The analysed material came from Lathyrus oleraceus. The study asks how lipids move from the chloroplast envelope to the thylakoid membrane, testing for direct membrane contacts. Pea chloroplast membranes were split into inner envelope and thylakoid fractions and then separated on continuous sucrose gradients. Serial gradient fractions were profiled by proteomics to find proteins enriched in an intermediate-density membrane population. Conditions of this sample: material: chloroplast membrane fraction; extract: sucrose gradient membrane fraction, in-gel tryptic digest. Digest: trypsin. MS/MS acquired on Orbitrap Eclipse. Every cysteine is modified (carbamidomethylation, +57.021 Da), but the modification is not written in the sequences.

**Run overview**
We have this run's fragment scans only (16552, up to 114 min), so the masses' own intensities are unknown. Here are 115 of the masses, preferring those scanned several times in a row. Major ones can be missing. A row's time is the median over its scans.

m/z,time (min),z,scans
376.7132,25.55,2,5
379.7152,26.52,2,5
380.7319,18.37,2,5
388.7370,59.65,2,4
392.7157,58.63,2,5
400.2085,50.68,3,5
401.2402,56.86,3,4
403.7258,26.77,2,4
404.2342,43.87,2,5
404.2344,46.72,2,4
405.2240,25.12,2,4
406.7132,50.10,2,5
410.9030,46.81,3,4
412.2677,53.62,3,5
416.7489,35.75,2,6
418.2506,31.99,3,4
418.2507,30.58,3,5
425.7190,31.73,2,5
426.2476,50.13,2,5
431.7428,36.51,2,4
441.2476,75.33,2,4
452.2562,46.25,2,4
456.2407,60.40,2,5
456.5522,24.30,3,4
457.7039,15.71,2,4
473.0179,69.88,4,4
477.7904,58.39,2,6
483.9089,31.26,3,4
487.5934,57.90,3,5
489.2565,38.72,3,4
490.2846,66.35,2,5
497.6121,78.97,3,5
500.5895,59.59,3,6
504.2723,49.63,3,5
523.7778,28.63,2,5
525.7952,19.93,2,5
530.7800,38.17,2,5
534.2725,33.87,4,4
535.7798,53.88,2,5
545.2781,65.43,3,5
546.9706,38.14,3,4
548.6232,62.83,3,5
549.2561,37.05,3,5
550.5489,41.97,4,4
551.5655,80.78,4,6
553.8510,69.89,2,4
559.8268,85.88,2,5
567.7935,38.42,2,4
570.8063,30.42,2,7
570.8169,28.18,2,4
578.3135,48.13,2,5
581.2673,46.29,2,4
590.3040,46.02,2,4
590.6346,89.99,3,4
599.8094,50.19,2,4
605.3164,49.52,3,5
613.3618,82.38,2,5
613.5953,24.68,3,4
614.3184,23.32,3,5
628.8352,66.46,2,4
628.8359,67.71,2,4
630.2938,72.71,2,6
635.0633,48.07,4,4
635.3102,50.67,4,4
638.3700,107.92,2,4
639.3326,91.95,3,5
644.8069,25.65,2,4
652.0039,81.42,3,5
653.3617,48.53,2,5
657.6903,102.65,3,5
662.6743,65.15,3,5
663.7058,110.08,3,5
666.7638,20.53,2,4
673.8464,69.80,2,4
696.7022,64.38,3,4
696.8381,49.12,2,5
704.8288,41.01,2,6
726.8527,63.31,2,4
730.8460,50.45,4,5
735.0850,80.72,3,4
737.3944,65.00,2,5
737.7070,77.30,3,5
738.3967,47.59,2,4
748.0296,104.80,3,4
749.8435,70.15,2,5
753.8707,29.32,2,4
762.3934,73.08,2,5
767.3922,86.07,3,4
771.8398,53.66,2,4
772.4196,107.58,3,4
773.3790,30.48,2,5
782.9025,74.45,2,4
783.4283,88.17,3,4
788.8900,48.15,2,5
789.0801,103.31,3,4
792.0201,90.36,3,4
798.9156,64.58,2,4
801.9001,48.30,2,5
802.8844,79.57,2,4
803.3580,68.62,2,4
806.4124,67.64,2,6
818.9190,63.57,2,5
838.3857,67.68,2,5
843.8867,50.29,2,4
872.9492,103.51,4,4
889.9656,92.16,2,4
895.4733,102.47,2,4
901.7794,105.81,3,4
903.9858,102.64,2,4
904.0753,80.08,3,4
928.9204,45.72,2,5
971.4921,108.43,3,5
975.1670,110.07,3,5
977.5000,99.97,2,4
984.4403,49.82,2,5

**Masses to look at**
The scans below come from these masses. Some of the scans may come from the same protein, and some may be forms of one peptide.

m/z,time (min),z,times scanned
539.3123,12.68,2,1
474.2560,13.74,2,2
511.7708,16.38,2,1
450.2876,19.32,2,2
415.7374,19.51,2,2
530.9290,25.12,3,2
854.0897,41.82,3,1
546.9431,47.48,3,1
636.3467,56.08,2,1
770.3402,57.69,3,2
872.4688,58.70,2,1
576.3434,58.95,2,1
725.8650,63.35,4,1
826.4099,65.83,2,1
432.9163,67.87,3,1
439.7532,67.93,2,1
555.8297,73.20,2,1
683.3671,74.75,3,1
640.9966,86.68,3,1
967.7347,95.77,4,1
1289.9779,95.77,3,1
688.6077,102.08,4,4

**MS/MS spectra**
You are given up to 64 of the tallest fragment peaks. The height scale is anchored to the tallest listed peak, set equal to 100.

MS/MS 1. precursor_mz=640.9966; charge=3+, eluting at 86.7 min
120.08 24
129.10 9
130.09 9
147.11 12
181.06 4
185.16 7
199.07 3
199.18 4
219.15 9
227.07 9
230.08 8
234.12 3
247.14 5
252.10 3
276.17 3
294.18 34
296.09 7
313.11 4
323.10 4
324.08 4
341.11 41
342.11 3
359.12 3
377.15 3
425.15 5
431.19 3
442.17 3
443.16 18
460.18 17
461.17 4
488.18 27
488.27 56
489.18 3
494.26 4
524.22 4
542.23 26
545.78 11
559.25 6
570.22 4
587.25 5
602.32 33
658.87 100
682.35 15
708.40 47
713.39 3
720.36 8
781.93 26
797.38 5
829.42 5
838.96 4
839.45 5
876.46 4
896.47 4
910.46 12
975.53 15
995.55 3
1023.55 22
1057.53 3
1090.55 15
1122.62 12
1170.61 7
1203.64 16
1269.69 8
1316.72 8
Explained peaks: 120.08: immonium F | 129.10: y1-H2O | 130.09: y1-NH3 | 147.11: y1 | 219.15: int(FV-CO) | 227.07: b2-H2O | 230.08: int(N[Deamidated]N) | 247.14: int(FV) | 276.17: y2-H2O | 294.18: y2 | 341.11: b3-H2O | 359.12: b3 | 377.15: int(N[Deamidated]NF) | 488.18: b4-H2O | 488.27: y8(2+) | 494.26: y4 | 545.78: y9(2+) | 587.25: b5-H2O | 602.32: y10(2+) | 658.87: y11(2+) | 708.40: y12(2+) | 720.36: y6 | 781.93: y13(2+) | 838.96: y14(2+) | 876.46: y7 | 896.47: y15(2+) | 975.53: y8 | 1090.55: y9 | 1203.64: y10 | 1316.72: y11
Peptide candidates:
  EN[Deamidated]NFVILDVRPEAEFK, 0.65
  ENN[Deamidated]FVILDVRPEAEFK, 0.35
Too few site-determining ions to place the modification firmly.
Source protein: Rhodanese domain-containing protein (KIW84_052314, A0A9D4WPK6)

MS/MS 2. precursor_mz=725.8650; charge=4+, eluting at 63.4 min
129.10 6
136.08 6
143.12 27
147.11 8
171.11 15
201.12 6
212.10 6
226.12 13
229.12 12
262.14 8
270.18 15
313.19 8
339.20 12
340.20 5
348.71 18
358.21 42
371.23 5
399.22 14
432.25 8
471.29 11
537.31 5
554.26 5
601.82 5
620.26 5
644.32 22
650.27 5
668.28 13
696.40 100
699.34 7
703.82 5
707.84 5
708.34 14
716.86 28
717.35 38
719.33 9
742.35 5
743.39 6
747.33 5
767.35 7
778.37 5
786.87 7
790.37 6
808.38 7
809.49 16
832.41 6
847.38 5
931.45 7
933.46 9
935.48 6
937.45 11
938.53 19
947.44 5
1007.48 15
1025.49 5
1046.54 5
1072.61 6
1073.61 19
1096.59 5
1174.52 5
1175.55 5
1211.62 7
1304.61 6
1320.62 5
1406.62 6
Explained peaks: 129.10: y1-H2O | 143.12: a2 | 147.11: y1 | 171.11: b2 | 201.12: int(VE-CO) | 212.10: int(PN) | 226.12: int(PQ) | 229.12: int(VE) | 270.18: b3 | 339.20: int(LPQ) | 340.20: y3-H2O | 348.71: y6(2+) | 358.21: y3 | 371.23: a4 | 399.22: b4 | 471.29: y4 | 696.40: y6 | 707.84: b14-H2O(2+) | 786.87: b16-H2O(2+) | 809.49: y7 | 938.53: y8 | 1096.59: y10 | 1211.62: y11
Peptide candidates:
  AVVEPSSSKEETTSSAVDSAELPQLPNK, 0.90
Source protein: Thioredoxin-like protein HCF164, chloroplastic (KIW84_024809, A0A9D4YHQ4)

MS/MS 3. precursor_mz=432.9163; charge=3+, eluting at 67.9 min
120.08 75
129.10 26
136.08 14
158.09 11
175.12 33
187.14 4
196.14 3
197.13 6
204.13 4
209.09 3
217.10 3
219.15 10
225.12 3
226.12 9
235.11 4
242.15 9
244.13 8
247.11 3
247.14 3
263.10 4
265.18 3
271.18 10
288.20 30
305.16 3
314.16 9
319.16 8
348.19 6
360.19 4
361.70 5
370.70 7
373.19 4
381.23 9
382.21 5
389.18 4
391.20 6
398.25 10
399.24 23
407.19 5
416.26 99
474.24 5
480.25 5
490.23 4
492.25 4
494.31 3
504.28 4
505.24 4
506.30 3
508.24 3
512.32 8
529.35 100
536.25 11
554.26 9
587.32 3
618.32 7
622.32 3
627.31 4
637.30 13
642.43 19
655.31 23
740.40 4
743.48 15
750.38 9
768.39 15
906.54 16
Explained peaks: 120.08: immonium F | 136.08: immonium Y | 158.09: y1-NH3 | 175.12: y1 | 235.11: a2 | 242.15: int(LQ) | 244.13: int(DK) | 263.10: b2 | 265.18: y4(2+) | 271.18: y2-NH3 | 288.20: y2 | 373.19: b3-H2O | 391.20: b3 | 398.25: y3-H2O | 399.24: y3-NH3 | 407.19: int(DKY) | 416.26: y3 | 506.30: int(KYTL) | 508.24: int(DKYT) | 512.32: y4-NH3 | 529.35: y4 | 536.25: b4-H2O | 554.26: b4 | 627.31: a5 | 637.30: b5-H2O | 642.43: y5 | 655.31: b5 | 740.40: a6 | 743.48: y6 | 750.38: b6-H2O | 768.39: b6 | 906.54: y7
Peptide candidates:
  FDKYTLLQLR, 0.99
Source protein: Protein TIC 214 (ycf1, A0A0F6NG81)

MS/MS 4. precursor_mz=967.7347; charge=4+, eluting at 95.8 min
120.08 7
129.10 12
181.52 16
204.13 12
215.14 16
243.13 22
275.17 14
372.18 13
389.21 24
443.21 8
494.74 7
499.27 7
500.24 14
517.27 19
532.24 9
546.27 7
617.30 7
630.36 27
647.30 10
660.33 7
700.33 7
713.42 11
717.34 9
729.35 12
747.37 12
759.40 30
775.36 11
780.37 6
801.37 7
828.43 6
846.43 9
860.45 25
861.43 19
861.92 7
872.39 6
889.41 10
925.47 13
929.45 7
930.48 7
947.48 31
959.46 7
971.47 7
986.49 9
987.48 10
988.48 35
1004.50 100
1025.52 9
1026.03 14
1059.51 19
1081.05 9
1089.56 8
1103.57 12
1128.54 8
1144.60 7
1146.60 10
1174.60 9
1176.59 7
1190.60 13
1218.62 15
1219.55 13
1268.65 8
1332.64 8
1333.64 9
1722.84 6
Explained peaks: 120.08: immonium F | 129.10: y1-H2O | 204.13: y2 | 215.14: a2 | 243.13: b2 | 275.17: y3 | 372.18: b3 | 389.21: y4 | 443.21: b4 | 517.27: y5 | 532.24: int(PGTFE) | 630.36: y6 | 647.30: b6 | 660.33: y13(2+) | 747.37: a7 | 759.40: y7 | 775.36: b7 | 860.45: y8 | 872.39: b8-NH3 | 889.41: b8 | 925.47: y18(2+) | 947.48: y9 | 986.49: y10-H2O | 987.48: y10-NH3 | 988.48: b9 | 1004.50: y10 | 1025.52: y20(2+) | 1026.03: y20(2+) 13C | 1059.51: b10 | 1081.05: y21-NH3(2+) | 1089.56: y21(2+) | 1103.57: y11 | 1174.60: y23(2+) | 1190.60: y12 | 1219.55: b11 | 1268.65: y25(2+) | 1332.64: b12 | 1333.64: b12 13C
Peptide candidates:
  LEEAGFQNVACITSGLQTVKPGTFESVGSTELQNAGK, 0.99
Source protein: Rhodanese-like domain-containing protein 9 (KIW84_032379, A0A9D5AYL7)

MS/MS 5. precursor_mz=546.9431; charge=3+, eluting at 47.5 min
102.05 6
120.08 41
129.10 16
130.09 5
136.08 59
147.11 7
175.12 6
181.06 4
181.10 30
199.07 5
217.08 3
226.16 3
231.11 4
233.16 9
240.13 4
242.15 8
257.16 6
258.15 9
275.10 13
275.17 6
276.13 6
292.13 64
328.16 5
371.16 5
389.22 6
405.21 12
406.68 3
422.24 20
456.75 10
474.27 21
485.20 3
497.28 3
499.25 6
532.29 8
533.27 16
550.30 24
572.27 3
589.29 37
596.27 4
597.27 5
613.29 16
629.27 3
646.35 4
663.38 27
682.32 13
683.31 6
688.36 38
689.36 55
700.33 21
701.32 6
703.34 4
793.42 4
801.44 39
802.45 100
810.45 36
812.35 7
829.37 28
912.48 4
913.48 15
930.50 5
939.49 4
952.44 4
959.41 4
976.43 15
Explained peaks: 102.05: immonium E | 120.08: immonium F | 129.10: y1-H2O | 130.09: y1-NH3 | 147.11: y1 | 226.16: b2 | 257.16: y2-H2O | 258.15: y2-NH3 | 275.17: y2 | 371.16: int(PGTD) | 389.22: int(FLQ) | 405.21: y3-NH3 | 406.68: b8-NH3(2+) | 422.24: y3 | 485.20: int(PGTDN) | 499.25: b5 | 532.29: y4-H2O | 533.27: y4-NH3 | 550.30: y4 | 596.27: b6-NH3 | 613.29: b6 | 646.35: y5-NH3 | 663.38: y5 | 682.32: b7-H2O | 683.31: b7-NH3 | 700.33: b7 | 793.42: y6-NH3 | 810.45: y6 | 812.35: b8-NH3 | 829.37: b8 | 939.49: y7 | 959.41: b9-NH3 | 976.43: b9
Peptide candidates:
  KPGTDNSEFLQFQK, 0.99
Source protein: Protein TIC 214 (ycf1, A0A0F6NG81)

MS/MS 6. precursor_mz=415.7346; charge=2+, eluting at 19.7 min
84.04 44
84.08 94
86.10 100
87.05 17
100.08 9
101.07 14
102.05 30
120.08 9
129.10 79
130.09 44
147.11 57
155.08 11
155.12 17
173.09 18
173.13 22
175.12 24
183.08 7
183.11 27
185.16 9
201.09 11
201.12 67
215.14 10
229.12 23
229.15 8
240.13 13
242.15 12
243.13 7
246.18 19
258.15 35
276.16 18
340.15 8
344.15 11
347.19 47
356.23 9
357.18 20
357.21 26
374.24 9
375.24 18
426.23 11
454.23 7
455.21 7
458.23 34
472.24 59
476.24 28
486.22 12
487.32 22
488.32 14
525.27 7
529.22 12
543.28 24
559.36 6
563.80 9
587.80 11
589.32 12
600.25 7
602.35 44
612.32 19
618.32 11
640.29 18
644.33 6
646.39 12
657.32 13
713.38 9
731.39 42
Explained peaks: 84.04: immonium E-H2O | 84.08: immonium K-NH3 | 86.10: immonium L/I | 101.07: immonium Q | 102.05: immonium E | 129.10: y1-H2O | 130.09: y1-NH3 | 147.11: y1 | 201.12: a2 | 229.12: b2 | 229.15: y2-NH3 | 246.18: y2 | 344.15: b3 | 356.23: y3-H2O | 357.18: int(DLQ) | 357.21: y3-NH3 | 374.24: y3 | 486.22: int(EDLQ) | 487.32: y4 | 602.35: y5 | 713.38: y6-H2O | 731.39: y6
Peptide candidates:
  VEDLQVK, 0.99
Source protein: AIG1-type G domain-containing protein (KIW84_041240, A0A9D4X7P5)
Another precursor seems to contribute: KLDDANLEAEK (3+, m/z 415.88): 276.16: y2 | 347.19: y3 | 472.24: b4 | 476.24: y4 | 543.28: b5 | 589.32: y5 | 657.32: b6

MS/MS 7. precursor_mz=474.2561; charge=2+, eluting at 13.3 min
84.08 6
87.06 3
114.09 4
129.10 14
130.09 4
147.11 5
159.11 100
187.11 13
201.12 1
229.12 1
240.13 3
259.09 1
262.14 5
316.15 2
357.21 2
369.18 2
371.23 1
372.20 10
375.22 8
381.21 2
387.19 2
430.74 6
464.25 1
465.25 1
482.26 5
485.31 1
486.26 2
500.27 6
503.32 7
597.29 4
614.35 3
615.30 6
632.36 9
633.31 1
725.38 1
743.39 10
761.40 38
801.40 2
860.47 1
Explained peaks: 84.08: immonium K-NH3 | 129.10: y1-H2O | 130.09: y1-NH3 | 147.11: y1 | 159.11: a2 | 187.11: b2 | 201.12: int(VE-CO) | 229.12: int(VE) | 259.09: int(EE) | 262.14: y2 | 316.15: b3 | 357.21: y3-H2O | 369.18: int(EEK-H2O) | 371.23: int(EKL) | 372.20: y6-H2O(2+) | 375.22: y3 | 381.21: y6(2+) | 387.19: int(EEK) | 430.74: y7(2+) | 465.25: parent-H2O(2+) | 485.31: y4-H2O | 486.26: int(VEEK) | 500.27: int(EEKL) | 503.32: y4 | 614.35: y5-H2O | 632.36: y5 | 743.39: y6-H2O | 761.40: y6 | 801.40: b7 | 860.47: y7
Peptide candidates:
  SVEEKLDK, 0.99
Source protein: Rhodanese domain-containing protein (KIW84_052314, A0A9D4WPK6)

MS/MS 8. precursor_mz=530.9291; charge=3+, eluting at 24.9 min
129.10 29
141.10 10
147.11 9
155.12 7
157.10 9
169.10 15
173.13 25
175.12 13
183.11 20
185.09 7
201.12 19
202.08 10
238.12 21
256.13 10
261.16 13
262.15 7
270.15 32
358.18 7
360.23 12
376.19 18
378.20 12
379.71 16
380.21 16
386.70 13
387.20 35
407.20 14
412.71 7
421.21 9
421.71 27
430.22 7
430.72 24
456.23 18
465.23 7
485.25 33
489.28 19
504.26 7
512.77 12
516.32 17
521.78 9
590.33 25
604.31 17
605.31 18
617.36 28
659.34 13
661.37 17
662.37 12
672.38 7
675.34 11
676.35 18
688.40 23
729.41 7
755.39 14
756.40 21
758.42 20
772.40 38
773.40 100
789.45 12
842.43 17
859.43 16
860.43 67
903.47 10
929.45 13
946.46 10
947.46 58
Explained peaks: no ion series assigned
Peptide candidates: no confident match

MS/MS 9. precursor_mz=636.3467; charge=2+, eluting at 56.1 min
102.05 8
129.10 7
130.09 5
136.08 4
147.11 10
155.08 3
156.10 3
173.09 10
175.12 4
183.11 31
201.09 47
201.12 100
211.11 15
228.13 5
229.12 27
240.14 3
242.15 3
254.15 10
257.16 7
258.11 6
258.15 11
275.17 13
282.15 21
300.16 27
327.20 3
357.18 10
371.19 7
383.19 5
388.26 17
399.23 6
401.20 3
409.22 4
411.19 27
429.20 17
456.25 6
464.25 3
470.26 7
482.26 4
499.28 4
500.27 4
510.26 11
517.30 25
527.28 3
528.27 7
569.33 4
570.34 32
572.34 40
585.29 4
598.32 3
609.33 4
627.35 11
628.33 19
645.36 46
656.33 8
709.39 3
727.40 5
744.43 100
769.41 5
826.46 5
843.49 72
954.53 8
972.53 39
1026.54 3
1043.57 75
Explained peaks: 102.05: a1 | 129.10: y1-H2O | 130.09: y1-NH3 | 147.11: y1 | 173.09: int(AE-CO) | 201.09: int(AE) | 201.12: a2 | 211.11: b2-H2O | 228.13: int(VQ) | 229.12: b2 | 242.15: int(LQ) | 257.16: y2-H2O | 258.11: int(QE) | 258.15: y2-NH3 | 275.17: y2 | 282.15: b3-H2O | 300.16: b3 | 327.20: int(VVQ) | 357.18: int(VQE) | 371.19: int(QEL) | 388.26: y3 | 399.23: int(VAEV) | 401.20: a4 | 411.19: b4-H2O | 429.20: b4 | 456.25: int(EVVQ) | 470.26: int(VQEL) | 499.28: y4-H2O | 500.27: y4-NH3 | 510.26: b5-H2O | 517.30: y4 | 528.27: b5 | 609.33: b6-H2O | 628.33: y5-NH3 | 645.36: y5 | 727.40: y6-NH3 | 744.43: y6 | 826.46: y7-NH3 | 843.49: y7 | 954.53: y8-H2O | 972.53: y8 | 1026.54: y9-NH3 | 1043.57: y9
Peptide candidates:
  EVAEVVQELQK, 0.99
Source protein: Plastid-lipid-associated protein 8 (KIW84_060874, A0A9D4W436)

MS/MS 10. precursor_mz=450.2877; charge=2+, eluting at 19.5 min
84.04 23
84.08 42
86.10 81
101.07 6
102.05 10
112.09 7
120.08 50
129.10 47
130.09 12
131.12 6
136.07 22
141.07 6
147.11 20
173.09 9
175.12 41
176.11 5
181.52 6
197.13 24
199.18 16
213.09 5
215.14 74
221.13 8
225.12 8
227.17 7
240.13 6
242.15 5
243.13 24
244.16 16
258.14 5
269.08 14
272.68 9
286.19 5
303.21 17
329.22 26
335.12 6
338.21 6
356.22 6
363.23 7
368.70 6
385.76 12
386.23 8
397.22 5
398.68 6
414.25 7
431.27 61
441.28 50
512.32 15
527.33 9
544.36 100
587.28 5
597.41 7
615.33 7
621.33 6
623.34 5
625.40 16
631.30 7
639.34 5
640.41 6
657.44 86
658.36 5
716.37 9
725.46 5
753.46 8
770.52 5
Explained peaks: 84.04: immonium E-H2O | 84.08: immonium K-NH3 | 86.10: immonium L/I | 101.07: immonium Q | 102.05: a1 | 112.09: immonium R-NH3 | 175.12: y1 | 199.18: int(LL-CO) | 215.14: a2 | 225.12: b2-H2O | 227.17: int(LL) | 242.15: int(LQ) | 243.13: b2 | 272.68: y4(2+) | 286.19: y2-NH3 | 303.21: y2 | 329.22: y5(2+) | 338.21: b3-H2O | 356.22: b3 | 363.23: b6(2+) | 385.76: y6(2+) | 414.25: y3-NH3 | 431.27: y3 | 441.28: parent-H2O(2+) | 527.33: y4-NH3 | 544.36: y4 | 640.41: y5-NH3 | 657.44: y5 | 725.46: b6 | 770.52: y6
Peptide candidates:
  ELLLQKR, 0.99
Source protein: Rhodanese domain-containing protein (KIW84_052314, A0A9D4WPK6)

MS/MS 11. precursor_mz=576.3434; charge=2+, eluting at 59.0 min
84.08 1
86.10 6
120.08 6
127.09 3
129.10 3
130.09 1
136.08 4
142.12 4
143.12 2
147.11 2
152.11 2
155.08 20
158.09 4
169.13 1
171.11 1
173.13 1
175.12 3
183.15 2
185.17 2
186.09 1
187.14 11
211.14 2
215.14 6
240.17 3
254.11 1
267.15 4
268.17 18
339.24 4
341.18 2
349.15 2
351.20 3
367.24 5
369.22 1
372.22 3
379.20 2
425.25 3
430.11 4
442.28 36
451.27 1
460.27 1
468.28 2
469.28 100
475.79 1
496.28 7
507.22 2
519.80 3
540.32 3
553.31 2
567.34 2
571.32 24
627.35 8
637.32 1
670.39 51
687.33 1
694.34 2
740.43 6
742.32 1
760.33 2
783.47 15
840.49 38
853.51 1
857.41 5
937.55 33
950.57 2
Explained peaks: 86.10: immonium L/I | 127.09: int(PG-CO) | 143.12: int(GI-CO) | 155.08: int(PG) | 158.09: y1-NH3 | 171.11: int(GI) | 175.12: y1 | 187.14: a2 | 215.14: b2 | 268.17: int(PGI) | 351.20: b4-H2O | 367.24: int(PGIV) | 369.22: b4 | 425.25: y4-NH3 | 442.28: y4 | 460.27: y9-H2O(2+) | 469.28: y9(2+) | 496.28: int(PGIVE) | 519.80: y10(2+) | 553.31: y5-H2O | 567.34: parent-H2O(2+) | 571.32: y5 | 670.39: y6 | 783.47: y7 | 840.49: y8 | 937.55: y9
Peptide candidates:
  LTPGIVEPGLR, 0.99
Source protein: Uncharacterized protein (KIW84_015369, A0A9D5BQC6)
Another precursor seems to contribute: NAYGTPSSPLLSAPPQK (3+, m/z 576.64): 147.11: y1 | 186.09: b2 | 349.15: b3 | 372.22: y3 | 507.22: b5 | 540.32: y5 | 627.35: y6 | 740.43: y7 | 853.51: y8 | 950.57: y9

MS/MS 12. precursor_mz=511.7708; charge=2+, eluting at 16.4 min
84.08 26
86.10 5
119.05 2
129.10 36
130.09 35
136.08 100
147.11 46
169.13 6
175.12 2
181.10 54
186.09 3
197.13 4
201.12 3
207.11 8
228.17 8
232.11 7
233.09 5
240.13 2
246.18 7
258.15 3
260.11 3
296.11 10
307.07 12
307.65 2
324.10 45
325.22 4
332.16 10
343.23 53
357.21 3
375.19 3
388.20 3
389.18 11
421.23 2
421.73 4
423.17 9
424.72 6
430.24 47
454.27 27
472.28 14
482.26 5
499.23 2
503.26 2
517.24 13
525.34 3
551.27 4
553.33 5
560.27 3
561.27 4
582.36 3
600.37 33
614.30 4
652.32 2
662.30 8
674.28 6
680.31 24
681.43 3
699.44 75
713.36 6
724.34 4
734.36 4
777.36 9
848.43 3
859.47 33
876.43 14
Explained peaks: 84.08: immonium K-NH3 | 129.10: y1-H2O | 130.09: y1-NH3 | 136.08: immonium Y | 147.11: y1 | 169.13: int(PV-CO) | 197.13: int(PV) | 228.17: y2-H2O | 232.11: int(CV-CO) | 240.13: int(KE-H2O) | 246.18: y2 | 258.15: int(KE) | 260.11: int(CV) | 296.11: a2 | 324.10: b2 | 325.22: y3-H2O | 343.23: y3 | 357.21: int(VKE) | 388.20: int(CVK) | 389.18: b6(2+) | 421.23: y7-H2O(2+) | 421.73: y7-NH3(2+) | 423.17: b3 | 430.24: y7(2+) | 454.27: y4-H2O | 472.28: y4 | 503.26: parent-NH3(2+) | 517.24: int(CVKE) | 551.27: b4 | 582.36: y5-H2O | 600.37: y5 | 652.32: a5 | 662.30: b5-H2O | 680.31: b5 | 681.43: y6-H2O | 699.44: y6 | 777.36: b6 | 848.43: a7 | 859.47: y7 | 876.43: b7
Peptide candidates:
  YCVKEPVK, 0.99
Source protein: Plastid-lipid-associated protein 8 (KIW84_060874, A0A9D4W436)

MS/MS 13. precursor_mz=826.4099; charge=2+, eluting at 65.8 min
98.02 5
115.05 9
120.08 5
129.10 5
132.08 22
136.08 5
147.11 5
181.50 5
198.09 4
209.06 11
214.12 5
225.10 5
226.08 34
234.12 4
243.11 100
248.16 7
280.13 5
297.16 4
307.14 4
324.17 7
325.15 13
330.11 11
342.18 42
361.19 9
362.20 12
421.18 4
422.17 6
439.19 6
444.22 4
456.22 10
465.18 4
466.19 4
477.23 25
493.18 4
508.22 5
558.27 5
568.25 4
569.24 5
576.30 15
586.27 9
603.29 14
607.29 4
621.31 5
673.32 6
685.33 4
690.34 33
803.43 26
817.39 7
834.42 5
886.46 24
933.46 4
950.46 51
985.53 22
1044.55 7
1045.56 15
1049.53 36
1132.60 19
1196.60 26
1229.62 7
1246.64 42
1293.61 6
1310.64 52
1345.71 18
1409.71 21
Explained peaks: 120.08: immonium F | 129.10: y1-H2O | 147.11: y1 | 214.12: int(VN) | 225.10: b2-H2O | 226.08: b2-NH3 | 243.11: b2 | 248.16: y2 | 324.17: b3-H2O | 325.15: b3-NH3 | 342.18: b3 | 361.19: int(VNF) | 362.20: y3 | 439.19: b4-NH3 | 456.22: b4 | 477.23: y4 | 508.22: int(NFVM[Oxidation]) | 576.30: y5 | 586.27: b5-NH3 | 603.29: b5 | 685.33: b6-NH3 | 690.34: y6 | 803.43: y7 | 886.46: y8-CH4SO | 950.46: y8 | 985.53: y9-CH4SO | 1049.53: y9 | 1132.60: y10-CH4SO | 1196.60: y10 | 1246.64: y11-CH4SO | 1293.61: y11-NH3 | 1310.64: y11 | 1345.71: y12-CH4SO | 1409.71: y12
Peptide candidates:
  NQVNFVM[Oxidation]LNVDNTK, 0.99
Source protein: Thioredoxin-like protein HCF164, chloroplastic (KIW84_024809, A0A9D4YHQ4)

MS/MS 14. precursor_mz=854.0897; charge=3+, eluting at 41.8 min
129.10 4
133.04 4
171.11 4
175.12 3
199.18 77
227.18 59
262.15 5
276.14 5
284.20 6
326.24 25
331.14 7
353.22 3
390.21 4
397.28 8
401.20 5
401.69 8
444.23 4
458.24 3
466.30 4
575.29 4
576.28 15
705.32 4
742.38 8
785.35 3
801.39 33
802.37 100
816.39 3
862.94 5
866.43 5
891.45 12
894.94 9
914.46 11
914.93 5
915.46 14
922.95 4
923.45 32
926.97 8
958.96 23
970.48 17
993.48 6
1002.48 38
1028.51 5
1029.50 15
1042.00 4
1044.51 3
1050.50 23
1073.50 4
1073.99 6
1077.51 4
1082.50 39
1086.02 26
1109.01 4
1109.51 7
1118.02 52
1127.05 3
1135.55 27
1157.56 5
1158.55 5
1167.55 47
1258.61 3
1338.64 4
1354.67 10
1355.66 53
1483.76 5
Explained peaks: 133.04: immonium C(cam) | 171.11: int(VA) | 175.12: y1 | 199.18: a2 | 227.18: b2 | 262.15: y2 | 276.14: int(M[Oxidation]K) | 284.20: int(IVA) | 326.24: b3 | 331.14: int(VAC) | 390.21: y3 | 397.28: b4 | 401.69: y7(2+) | 444.23: int(IVAC) | 576.28: y5 | 705.32: y6 | 742.38: y13(2+) | 785.35: y7-NH3 | 802.37: y7 | 816.39: y23(3+) | 862.94: y16-CH4SO(2+) | 866.43: y15(2+) | 891.45: y17-CH4SO(2+) | 894.94: y16(2+) | 914.93: y17-NH3(2+) | 915.46: y8 | 923.45: y17(2+) | 926.97: y18-CH4SO(2+) | 958.96: y18(2+) | 970.48: y19-CH4SO(2+) | 993.48: y19-H2O(2+) | 1002.48: y19(2+) | 1029.50: y9 | 1050.50: y20-CH4SO(2+) | 1073.50: y20-H2O(2+) | 1073.99: y20-NH3(2+) | 1077.51: b11 | 1082.50: y20(2+) | 1086.02: b21(2+) | 1109.01: y21-H2O(2+) | 1109.51: y21-NH3(2+) | 1118.02: y21(2+) | 1135.55: y22-CH4SO(2+) | 1157.56: y10 | 1158.55: y22-H2O(2+) | 1167.55: y22(2+) | 1258.61: y11 | 1338.64: y12-NH3 | 1355.66: y12 | 1483.76: y13
Peptide candidates:
  IIVACSAGGTM[Oxidation]KPTQNLPEGQ[Deamidated]QSR, 0.85
  IIVACSAGGTM[Oxidation]KPTQNLPEGQQ[Deamidated]SR, 0.10
Too few site-determining ions to place the modification firmly.
Source protein: Rhodanese domain-containing protein (KIW84_052314, A0A9D4WPK6)

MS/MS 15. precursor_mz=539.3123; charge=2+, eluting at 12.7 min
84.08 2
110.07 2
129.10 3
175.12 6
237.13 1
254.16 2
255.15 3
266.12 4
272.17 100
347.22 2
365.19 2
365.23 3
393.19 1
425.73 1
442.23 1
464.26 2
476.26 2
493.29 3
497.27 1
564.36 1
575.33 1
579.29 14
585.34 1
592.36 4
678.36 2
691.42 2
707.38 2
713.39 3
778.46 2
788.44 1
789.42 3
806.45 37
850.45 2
Explained peaks: 84.08: immonium K-NH3 | 110.07: immonium H | 175.12: y1 | 237.13: int(VH) | 254.16: y2-H2O | 255.15: y2-NH3 | 266.12: int(HQ) | 272.17: y2 | 347.22: b3-H2O | 365.19: int(VHQ) | 365.23: b3 | 425.73: y7(2+) | 442.23: int(QVVD) | 464.26: int(VHQV) | 476.26: b4-NH3 | 493.29: b4 | 564.36: a5 | 575.33: b5-NH3 | 585.34: y5 | 592.36: b5 | 691.42: b6 | 713.39: y6 | 778.46: a7 | 788.44: b7-H2O | 789.42: b7-NH3 | 806.45: b7 | 850.45: y7
Peptide candidates:
  KVHQVVDPR, 0.99
Source protein: Thioredoxin-like protein HCF164, chloroplastic (KIW84_024809, A0A9D4YHQ4)

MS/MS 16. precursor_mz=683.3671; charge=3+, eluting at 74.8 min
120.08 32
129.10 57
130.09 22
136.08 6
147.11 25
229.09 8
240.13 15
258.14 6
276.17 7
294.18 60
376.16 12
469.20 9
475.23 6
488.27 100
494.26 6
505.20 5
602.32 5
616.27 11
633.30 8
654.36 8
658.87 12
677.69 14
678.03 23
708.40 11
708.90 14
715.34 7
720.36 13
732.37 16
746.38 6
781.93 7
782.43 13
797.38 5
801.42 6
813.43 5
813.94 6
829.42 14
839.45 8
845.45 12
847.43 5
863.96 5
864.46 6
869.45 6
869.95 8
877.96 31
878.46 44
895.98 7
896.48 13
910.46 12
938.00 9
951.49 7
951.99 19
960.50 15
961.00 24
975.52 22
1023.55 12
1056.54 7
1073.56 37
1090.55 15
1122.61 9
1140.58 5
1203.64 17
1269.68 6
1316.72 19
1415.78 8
Explained peaks: 120.08: immonium F | 129.10: y1-H2O | 130.09: y1-NH3 | 147.11: y1 | 229.09: int(NN) | 240.13: b2-H2O | 258.14: b2 | 276.17: y2-H2O | 294.18: y2 | 376.16: int(NNF) | 469.20: b4-NH3 | 475.23: int(NNFV) | 488.27: y8(2+) | 494.26: y4 | 505.20: int(ENNF) | 602.32: y10(2+) | 616.27: b5-NH3 | 633.30: b5 | 658.87: y11(2+) | 677.69: parent-NH3(3+) | 678.03: parent-NH3(3+) 13C | 708.40: y12(2+) | 708.90: y12(2+) 13C | 715.34: b6-NH3 | 720.36: y6 | 732.37: b6 | 781.93: y13(2+) | 782.43: y13(2+) 13C | 813.43: b14(2+) | 813.94: b14(2+) 13C | 845.45: b7 | 869.45: b15-NH3(2+) | 869.95: b15-NH3(2+) 13C | 877.96: b15(2+) | 878.46: b15(2+) 13C | 895.98: y15(2+) | 896.48: y15(2+) 13C | 951.49: b16(2+) | 951.99: y16-NH3(2+) | 960.50: y16(2+) | 961.00: y16(2+) 13C | 975.52: y8 | 1056.54: b9-NH3 | 1073.56: b9 | 1090.55: y9 | 1203.64: y10 | 1316.72: y11 | 1415.78: y12
Peptide candidates:
  KENNFVILDVRPEAEFK, 0.99
Source protein: Rhodanese domain-containing protein (KIW84_052314, A0A9D4WPK6)

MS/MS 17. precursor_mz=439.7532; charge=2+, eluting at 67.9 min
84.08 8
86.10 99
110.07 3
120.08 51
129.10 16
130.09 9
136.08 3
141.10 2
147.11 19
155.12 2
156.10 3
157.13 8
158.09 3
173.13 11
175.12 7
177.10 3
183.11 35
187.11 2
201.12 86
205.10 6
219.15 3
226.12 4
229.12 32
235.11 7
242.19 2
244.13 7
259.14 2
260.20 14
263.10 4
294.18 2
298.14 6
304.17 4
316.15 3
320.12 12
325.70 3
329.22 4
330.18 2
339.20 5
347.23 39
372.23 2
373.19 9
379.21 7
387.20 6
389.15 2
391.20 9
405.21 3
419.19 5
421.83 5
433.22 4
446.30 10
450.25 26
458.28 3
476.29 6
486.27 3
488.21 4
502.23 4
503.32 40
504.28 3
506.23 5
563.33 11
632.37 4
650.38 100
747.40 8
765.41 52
Explained peaks: 84.08: immonium K-NH3 | 86.10: immonium L/I | 120.08: immonium F | 129.10: y1-H2O | 130.09: y1-NH3 | 147.11: y1 | 177.10: int(FG-CO) | 187.11: int(VS) | 201.12: a2 | 205.10: int(FG) | 226.12: int(GVS-H2O) | 229.12: b2 | 235.11: int(DF-CO) | 242.19: y2-H2O | 244.13: int(GVS) | 260.20: y2 | 263.10: int(DF) | 304.17: int(FGV) | 320.12: int(DFG) | 325.70: y6(2+) | 329.22: y3-H2O | 347.23: y3 | 391.20: int(FGVS) | 419.19: int(DFGV) | 446.30: y4 | 503.32: y5 | 747.40: y7-H2O | 765.41: y7
Peptide candidates:
  LDFGVSLK, 0.99
Source protein: Thioredoxin-like protein HCF164, chloroplastic (KIW84_024809, A0A9D4YHQ4)

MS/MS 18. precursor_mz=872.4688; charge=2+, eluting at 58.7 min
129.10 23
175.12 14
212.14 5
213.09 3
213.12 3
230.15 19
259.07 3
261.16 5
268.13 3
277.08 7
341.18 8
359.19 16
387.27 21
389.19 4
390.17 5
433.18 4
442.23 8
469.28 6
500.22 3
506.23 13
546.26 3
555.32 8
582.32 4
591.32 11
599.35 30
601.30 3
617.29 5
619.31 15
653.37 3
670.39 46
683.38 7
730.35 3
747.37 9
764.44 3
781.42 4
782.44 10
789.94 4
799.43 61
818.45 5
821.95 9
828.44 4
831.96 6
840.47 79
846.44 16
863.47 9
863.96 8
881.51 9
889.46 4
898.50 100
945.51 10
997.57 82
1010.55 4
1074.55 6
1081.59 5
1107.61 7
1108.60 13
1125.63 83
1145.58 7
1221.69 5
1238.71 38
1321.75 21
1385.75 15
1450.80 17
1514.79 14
Explained peaks: 175.12: y1 | 212.14: b2-H2O | 213.09: int(PD) | 213.12: b2-NH3 | 230.15: b2 | 259.07: int(EM[Oxidation]-H2O) | 277.08: int(EM[Oxidation]) | 341.18: b3-H2O | 359.19: b3 | 387.27: y3 | 389.19: int(M[Oxidation]IQ) | 390.17: int(EM[Oxidation]I) | 442.23: b4-CH4SO | 506.23: b4 | 555.32: b5-CH4SO | 582.32: y5-NH3 | 591.32: a5 | 599.35: y5 | 601.30: b5-H2O | 619.31: b5 | 670.39: y6 | 683.38: b6-CH4SO | 730.35: b6-NH3 | 747.37: b6 | 781.42: y7-H2O | 782.44: b7-CH4SO | 799.43: y7 | 818.45: a7 | 821.95: y14(2+) | 840.47: parent-CH4SO(2+) | 846.44: b7 | 863.47: parent-H2O(2+) | 863.96: parent-NH3(2+) | 881.51: b8-CH4SO | 898.50: y8 | 945.51: b8 | 997.57: y9 | 1074.55: b9 | 1081.59: b10-CH4SO | 1107.61: y10-H2O | 1108.60: y10-NH3 | 1125.63: y10 | 1221.69: y11-NH3 | 1238.71: y11 | 1321.75: y12-CH4SO | 1385.75: y12 | 1450.80: y13-CH4SO | 1514.79: y13
Peptide candidates:
  TKEM[Oxidation]IQVVEAPDIVR, 0.99
Source protein: Plastid-lipid-associated protein 8 (KIW84_060874, A0A9D4W436)

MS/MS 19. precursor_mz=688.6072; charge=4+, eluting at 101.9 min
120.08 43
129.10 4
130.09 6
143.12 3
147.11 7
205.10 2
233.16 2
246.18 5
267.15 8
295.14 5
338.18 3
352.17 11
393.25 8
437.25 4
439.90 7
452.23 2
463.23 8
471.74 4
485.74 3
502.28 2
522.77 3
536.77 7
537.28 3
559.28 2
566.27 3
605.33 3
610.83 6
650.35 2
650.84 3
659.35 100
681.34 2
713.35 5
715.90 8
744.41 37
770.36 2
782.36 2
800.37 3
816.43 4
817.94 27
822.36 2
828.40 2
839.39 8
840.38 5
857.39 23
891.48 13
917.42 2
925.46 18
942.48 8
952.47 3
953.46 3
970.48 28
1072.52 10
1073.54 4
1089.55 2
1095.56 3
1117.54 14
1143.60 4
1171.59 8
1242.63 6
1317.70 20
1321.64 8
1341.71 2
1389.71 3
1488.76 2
Explained peaks: 120.08: immonium F | 129.10: y1-H2O | 130.09: y1-NH3 | 147.11: y1 | 205.10: int(FG) | 246.18: y2 | 267.15: int(FF-CO) | 295.14: int(FF) | 338.18: b3 | 352.17: int(FFG) | 393.25: y3 | 439.90: y11(3+) | 452.23: b4 | 485.74: b9(2+) | 502.28: int(PFTR) | 559.28: b10(2+) | 566.27: b5 | 605.33: y5 | 610.83: y10(2+) | 650.35: y11-H2O(2+) | 650.84: y11-NH3(2+) | 659.35: y11(2+) | 715.90: y12(2+) | 744.41: y13(2+) | 782.36: b7-H2O | 800.37: b7 | 816.43: y7 | 817.94: y14(2+) | 839.39: b8-H2O | 857.39: b8 | 891.48: y15(2+) | 942.48: a9 | 952.47: b9-H2O | 953.46: b9-NH3 | 970.48: b9 | 1089.55: a10 | 1117.54: b10 | 1317.70: y11 | 1321.64: b12
Peptide candidates:
  TVHNNFSGLFFGIPFTRPNPDFVK, 0.99
Source protein: Rhodanese-like domain-containing protein 9 (KIW84_032379, A0A9D5AYL7)

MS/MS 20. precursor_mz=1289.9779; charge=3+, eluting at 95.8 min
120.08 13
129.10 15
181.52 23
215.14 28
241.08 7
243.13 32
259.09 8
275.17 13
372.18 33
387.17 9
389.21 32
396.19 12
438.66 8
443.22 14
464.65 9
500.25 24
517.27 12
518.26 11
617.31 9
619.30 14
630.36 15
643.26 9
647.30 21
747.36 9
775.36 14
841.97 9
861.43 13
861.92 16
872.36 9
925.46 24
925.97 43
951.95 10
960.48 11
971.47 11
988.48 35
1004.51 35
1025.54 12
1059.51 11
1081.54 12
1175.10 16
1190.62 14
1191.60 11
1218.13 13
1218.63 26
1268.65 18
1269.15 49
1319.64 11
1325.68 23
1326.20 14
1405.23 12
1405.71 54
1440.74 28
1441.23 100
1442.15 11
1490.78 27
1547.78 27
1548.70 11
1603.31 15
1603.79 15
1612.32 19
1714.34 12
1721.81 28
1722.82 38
The same neutral mass as scan 4, at another charge and at about the same time. Recurring here: that scan's y4, y5, y6, y10, y12, y18(2+), y20(2+) and y25(2+).
Explained peaks: 120.08: immonium F | 129.10: y1-H2O | 215.14: a2 | 243.13: b2 | 259.09: int(EE) | 275.17: y3 | 372.18: b3 | 389.21: y4 | 443.22: b4 | 500.25: y5-NH3 | 517.27: y5 | 630.36: y6 | 647.30: b6 | 775.36: b7 | 861.43: y17(2+) | 872.36: b8-NH3 | 925.46: y18(2+) | 925.97: y18(2+) 13C | 960.48: a9 | 988.48: b9 | 1004.51: y10 | 1025.54: y20(2+) | 1059.51: b10 | 1190.62: y12 | 1218.13: y24(2+) | 1218.63: y24(2+) 13C | 1268.65: y25(2+) | 1269.15: y25(2+) 13C | 1319.64: y13 | 1440.74: y28(2+) | 1721.81: y17 | 1722.82: y17 13C
Peptide candidates:
  LEEAGFQNVACITSGLQTVKPGTFESVGSTELQNAGK, 0.99
Source protein: Rhodanese-like domain-containing protein 9 (KIW84_032379, A0A9D5AYL7)

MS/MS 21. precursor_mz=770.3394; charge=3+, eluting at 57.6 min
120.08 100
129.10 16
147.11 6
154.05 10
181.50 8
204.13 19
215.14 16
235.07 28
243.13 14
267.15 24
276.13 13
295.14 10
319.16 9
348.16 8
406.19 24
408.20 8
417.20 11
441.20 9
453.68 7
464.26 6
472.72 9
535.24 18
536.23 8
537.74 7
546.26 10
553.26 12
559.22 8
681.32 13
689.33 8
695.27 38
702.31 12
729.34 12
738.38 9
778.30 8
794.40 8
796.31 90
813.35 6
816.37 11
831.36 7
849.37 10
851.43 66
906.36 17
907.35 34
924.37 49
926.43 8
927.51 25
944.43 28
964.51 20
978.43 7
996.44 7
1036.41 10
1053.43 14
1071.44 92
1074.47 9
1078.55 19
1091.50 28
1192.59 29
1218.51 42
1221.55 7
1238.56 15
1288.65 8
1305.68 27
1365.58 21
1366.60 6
Explained peaks: 120.08: immonium F | 129.10: y1-H2O | 147.11: y1 | 204.13: y2 | 215.14: a2 | 243.13: b2 | 267.15: int(FF-CO) | 276.13: int(QF) | 295.14: int(FF) | 319.16: y3 | 406.19: y4 | 453.68: y8-H2O(2+) | 472.72: b8(2+) | 535.24: y5 | 536.23: y9(2+) | 537.74: b9-NH3(2+) | 546.26: b9(2+) | 695.27: y6 | 729.34: b6 | 778.30: y7-H2O | 796.31: y7 | 816.37: b7 | 906.36: y8-H2O | 907.35: y8-NH3 | 924.37: y8 | 926.43: b8-H2O | 944.43: b8 | 1071.44: y9 | 1074.47: b9-NH3 | 1091.50: b9 | 1218.51: y10 | 1221.55: b10-NH3 | 1238.56: b10 | 1365.58: y11
Peptide candidates:
  IEKDENSQFFFQTCESDGK, 0.99
Source protein: Protein TIC 214 (ycf1, A0A0F6NG81)
Another precursor seems to contribute: SM[Oxidation]LNNLGLQNYEK (2+, m/z 770.38): 235.07: b2 | 348.16: b3 | 553.26: y4 | 681.32: y5 | 689.33: b6 | 794.40: y6 | 851.43: y7 | 964.51: y8 | 1078.55: y9 | 1192.59: y10 | 1305.68: y11

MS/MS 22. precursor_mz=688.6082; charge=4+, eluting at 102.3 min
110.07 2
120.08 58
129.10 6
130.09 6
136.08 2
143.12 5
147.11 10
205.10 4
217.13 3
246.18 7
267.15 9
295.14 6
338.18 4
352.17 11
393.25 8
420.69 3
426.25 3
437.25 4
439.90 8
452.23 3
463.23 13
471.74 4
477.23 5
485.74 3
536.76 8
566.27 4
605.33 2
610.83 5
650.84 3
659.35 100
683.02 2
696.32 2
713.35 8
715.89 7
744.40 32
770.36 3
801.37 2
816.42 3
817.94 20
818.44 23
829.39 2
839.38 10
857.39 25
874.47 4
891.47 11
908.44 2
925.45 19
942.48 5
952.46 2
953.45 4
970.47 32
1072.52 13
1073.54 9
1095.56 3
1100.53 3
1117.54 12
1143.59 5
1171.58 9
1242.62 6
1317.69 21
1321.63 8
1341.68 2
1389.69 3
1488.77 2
The same precursor as scan 19 and at about the same time. Recurring here: that scan's y10(2+), y11, y11(2+), y11(3+), y12(2+), y13(2+), y14(2+) and y15(2+).
Explained peaks: 110.07: immonium H | 120.08: immonium F | 129.10: y1-H2O | 130.09: y1-NH3 | 147.11: y1 | 205.10: int(FG) | 246.18: y2 | 267.15: int(FF-CO) | 295.14: int(FF) | 338.18: b3 | 352.17: int(FFG) | 393.25: y3 | 420.69: b8-NH3(2+) | 439.90: y11(3+) | 452.23: b4 | 477.23: b9-NH3(2+) | 485.74: b9(2+) | 566.27: b5 | 605.33: y5 | 610.83: y10(2+) | 650.84: y11-NH3(2+) | 659.35: y11(2+) | 715.89: y12(2+) | 744.40: y13(2+) | 816.42: y7 | 817.94: y14(2+) | 818.44: y14(2+) 13C | 829.39: a8 | 839.38: b8-H2O | 857.39: b8 | 891.47: y15(2+) | 942.48: a9 | 952.46: b9-H2O | 953.45: b9-NH3 | 970.47: b9 | 1117.54: b10 | 1171.58: b21-NH3(2+) | 1317.69: y11 | 1321.63: b12
Peptide candidates:
  TVHNNFSGLFFGIPFTRPNPDFVK, 0.99
Source protein: Rhodanese-like domain-containing protein 9 (KIW84_032379, A0A9D5AYL7)

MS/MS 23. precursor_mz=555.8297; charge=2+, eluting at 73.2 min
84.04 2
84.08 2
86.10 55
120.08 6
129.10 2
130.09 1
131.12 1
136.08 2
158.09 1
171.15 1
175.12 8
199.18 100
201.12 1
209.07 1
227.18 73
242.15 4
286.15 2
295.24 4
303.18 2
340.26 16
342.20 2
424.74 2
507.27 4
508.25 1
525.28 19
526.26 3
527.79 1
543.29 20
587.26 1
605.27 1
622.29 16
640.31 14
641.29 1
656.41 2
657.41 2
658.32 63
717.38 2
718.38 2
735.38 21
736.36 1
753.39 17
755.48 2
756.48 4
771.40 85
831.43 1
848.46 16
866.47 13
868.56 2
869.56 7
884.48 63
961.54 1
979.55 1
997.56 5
Explained peaks: 84.04: immonium E-H2O | 86.10: immonium L/I | 158.09: y1-NH3 | 175.12: y1 | 199.18: a2 | 227.18: b2 | 286.15: y2-NH3 | 303.18: y2 | 340.26: b3 | 640.31: y5-H2O | 641.29: y5-NH3 | 658.32: y5 | 753.39: y6-H2O | 771.40: y6 | 866.47: y7-H2O | 884.48: y7 | 979.55: y8-H2O | 997.56: y8
Peptide candidates:
  ILIIPEQ[Deamidated]QR, 0.70
  anything else, 0.30

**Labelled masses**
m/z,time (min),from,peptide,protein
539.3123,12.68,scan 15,KVHQVVDPR,"Thioredoxin-like protein HCF164, chloroplastic (A0A9D4YHQ4)"
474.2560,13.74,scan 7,SVEEKLDK,Rhodanese domain-containing protein (A0A9D4WPK6)
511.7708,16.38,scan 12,YCVKEPVK,Plastid-lipid-associated protein 8 (A0A9D4W436)
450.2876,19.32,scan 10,ELLLQKR,Rhodanese domain-containing protein (A0A9D4WPK6)
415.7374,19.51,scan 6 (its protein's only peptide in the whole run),VEDLQVK,AIG1-type G domain-containing protein (A0A9D4X7P5) (rests on one peptide)
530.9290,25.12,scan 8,no label,-
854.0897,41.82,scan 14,IIVACSAGGTM[Oxidation]KPTQNLPEGQ[Deamidated]QSR (site uncertain),Rhodanese domain-containing protein (A0A9D4WPK6)
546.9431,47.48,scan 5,KPGTDNSEFLQFQK,ycf1
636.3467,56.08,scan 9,EVAEVVQELQK,Plastid-lipid-associated protein 8 (A0A9D4W436)
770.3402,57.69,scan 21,IEKDENSQFFFQTCESDGK,ycf1
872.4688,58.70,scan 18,TKEM[Oxidation]IQVVEAPDIVR,Plastid-lipid-associated protein 8 (A0A9D4W436)
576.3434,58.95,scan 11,LTPGIVEPGLR,Uncharacterized protein (A0A9D5BQC6)
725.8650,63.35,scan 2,AVVEPSSSKEETTSSAVDSAELPQLPNK,"Thioredoxin-like protein HCF164, chloroplastic (A0A9D4YHQ4)"
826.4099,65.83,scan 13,NQVNFVM[Oxidation]LNVDNTK,"Thioredoxin-like protein HCF164, chloroplastic (A0A9D4YHQ4)"
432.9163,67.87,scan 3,FDKYTLLQLR,ycf1
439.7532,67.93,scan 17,LDFGVSLK,"Thioredoxin-like protein HCF164, chloroplastic (A0A9D4YHQ4)"
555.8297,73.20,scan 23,ILIIPEQ[Deamidated]QR (uncertain),-
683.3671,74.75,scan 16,KENNFVILDVRPEAEFK,Rhodanese domain-containing protein (A0A9D4WPK6)
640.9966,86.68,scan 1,EN[Deamidated]NFVILDVRPEAEFK (site uncertain),Rhodanese domain-containing protein (A0A9D4WPK6)
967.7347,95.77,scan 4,LEEAGFQNVACITSGLQTVKPGTFESVGSTELQNAGK,Rhodanese-like domain-containing protein 9 (A0A9D5AYL7)
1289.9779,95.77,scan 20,LEEAGFQNVACITSGLQTVKPGTFESVGSTELQNAGK,Rhodanese-like domain-containing protein 9 (A0A9D5AYL7)
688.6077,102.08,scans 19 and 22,TVHNNFSGLFFGIPFTRPNPDFVK,Rhodanese-like domain-containing protein 9 (A0A9D5AYL7)

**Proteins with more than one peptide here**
- Scans 1, 7, 10, 14 and 16: 5 peptides of Rhodanese domain-containing protein (KIW84_052314, A0A9D4WPK6). These scans cover residues 79-85, 99-115, 163-170 and 174-197 of its 234 residues.
- Scans 2, 13, 15 and 17: 4 peptides of Thioredoxin-like protein HCF164, chloroplastic (KIW84_024809, A0A9D4YHQ4). These scans cover residues 64-91, 114-121, 168-181 and 249-257 of its 260 residues.
- Scans 3, 5 and 21: 3 peptides of Protein TIC 214 (ycf1, A0A0F6NG81). These scans cover residues 225-234, 348-366 and 739-752 of its 1720 residues.
- Scans 4, 19, 20 and 22: 2 peptides of Rhodanese-like domain-containing protein 9 (KIW84_032379, A0A9D5AYL7). These scans cover residues 104-127 and 156-192 of its 234 residues.
- Scans 9, 12 and 18: 3 peptides of Plastid-lipid-associated protein 8 (KIW84_060874, A0A9D4W436). These scans cover residues 83-101 and 135-149 of its 229 residues.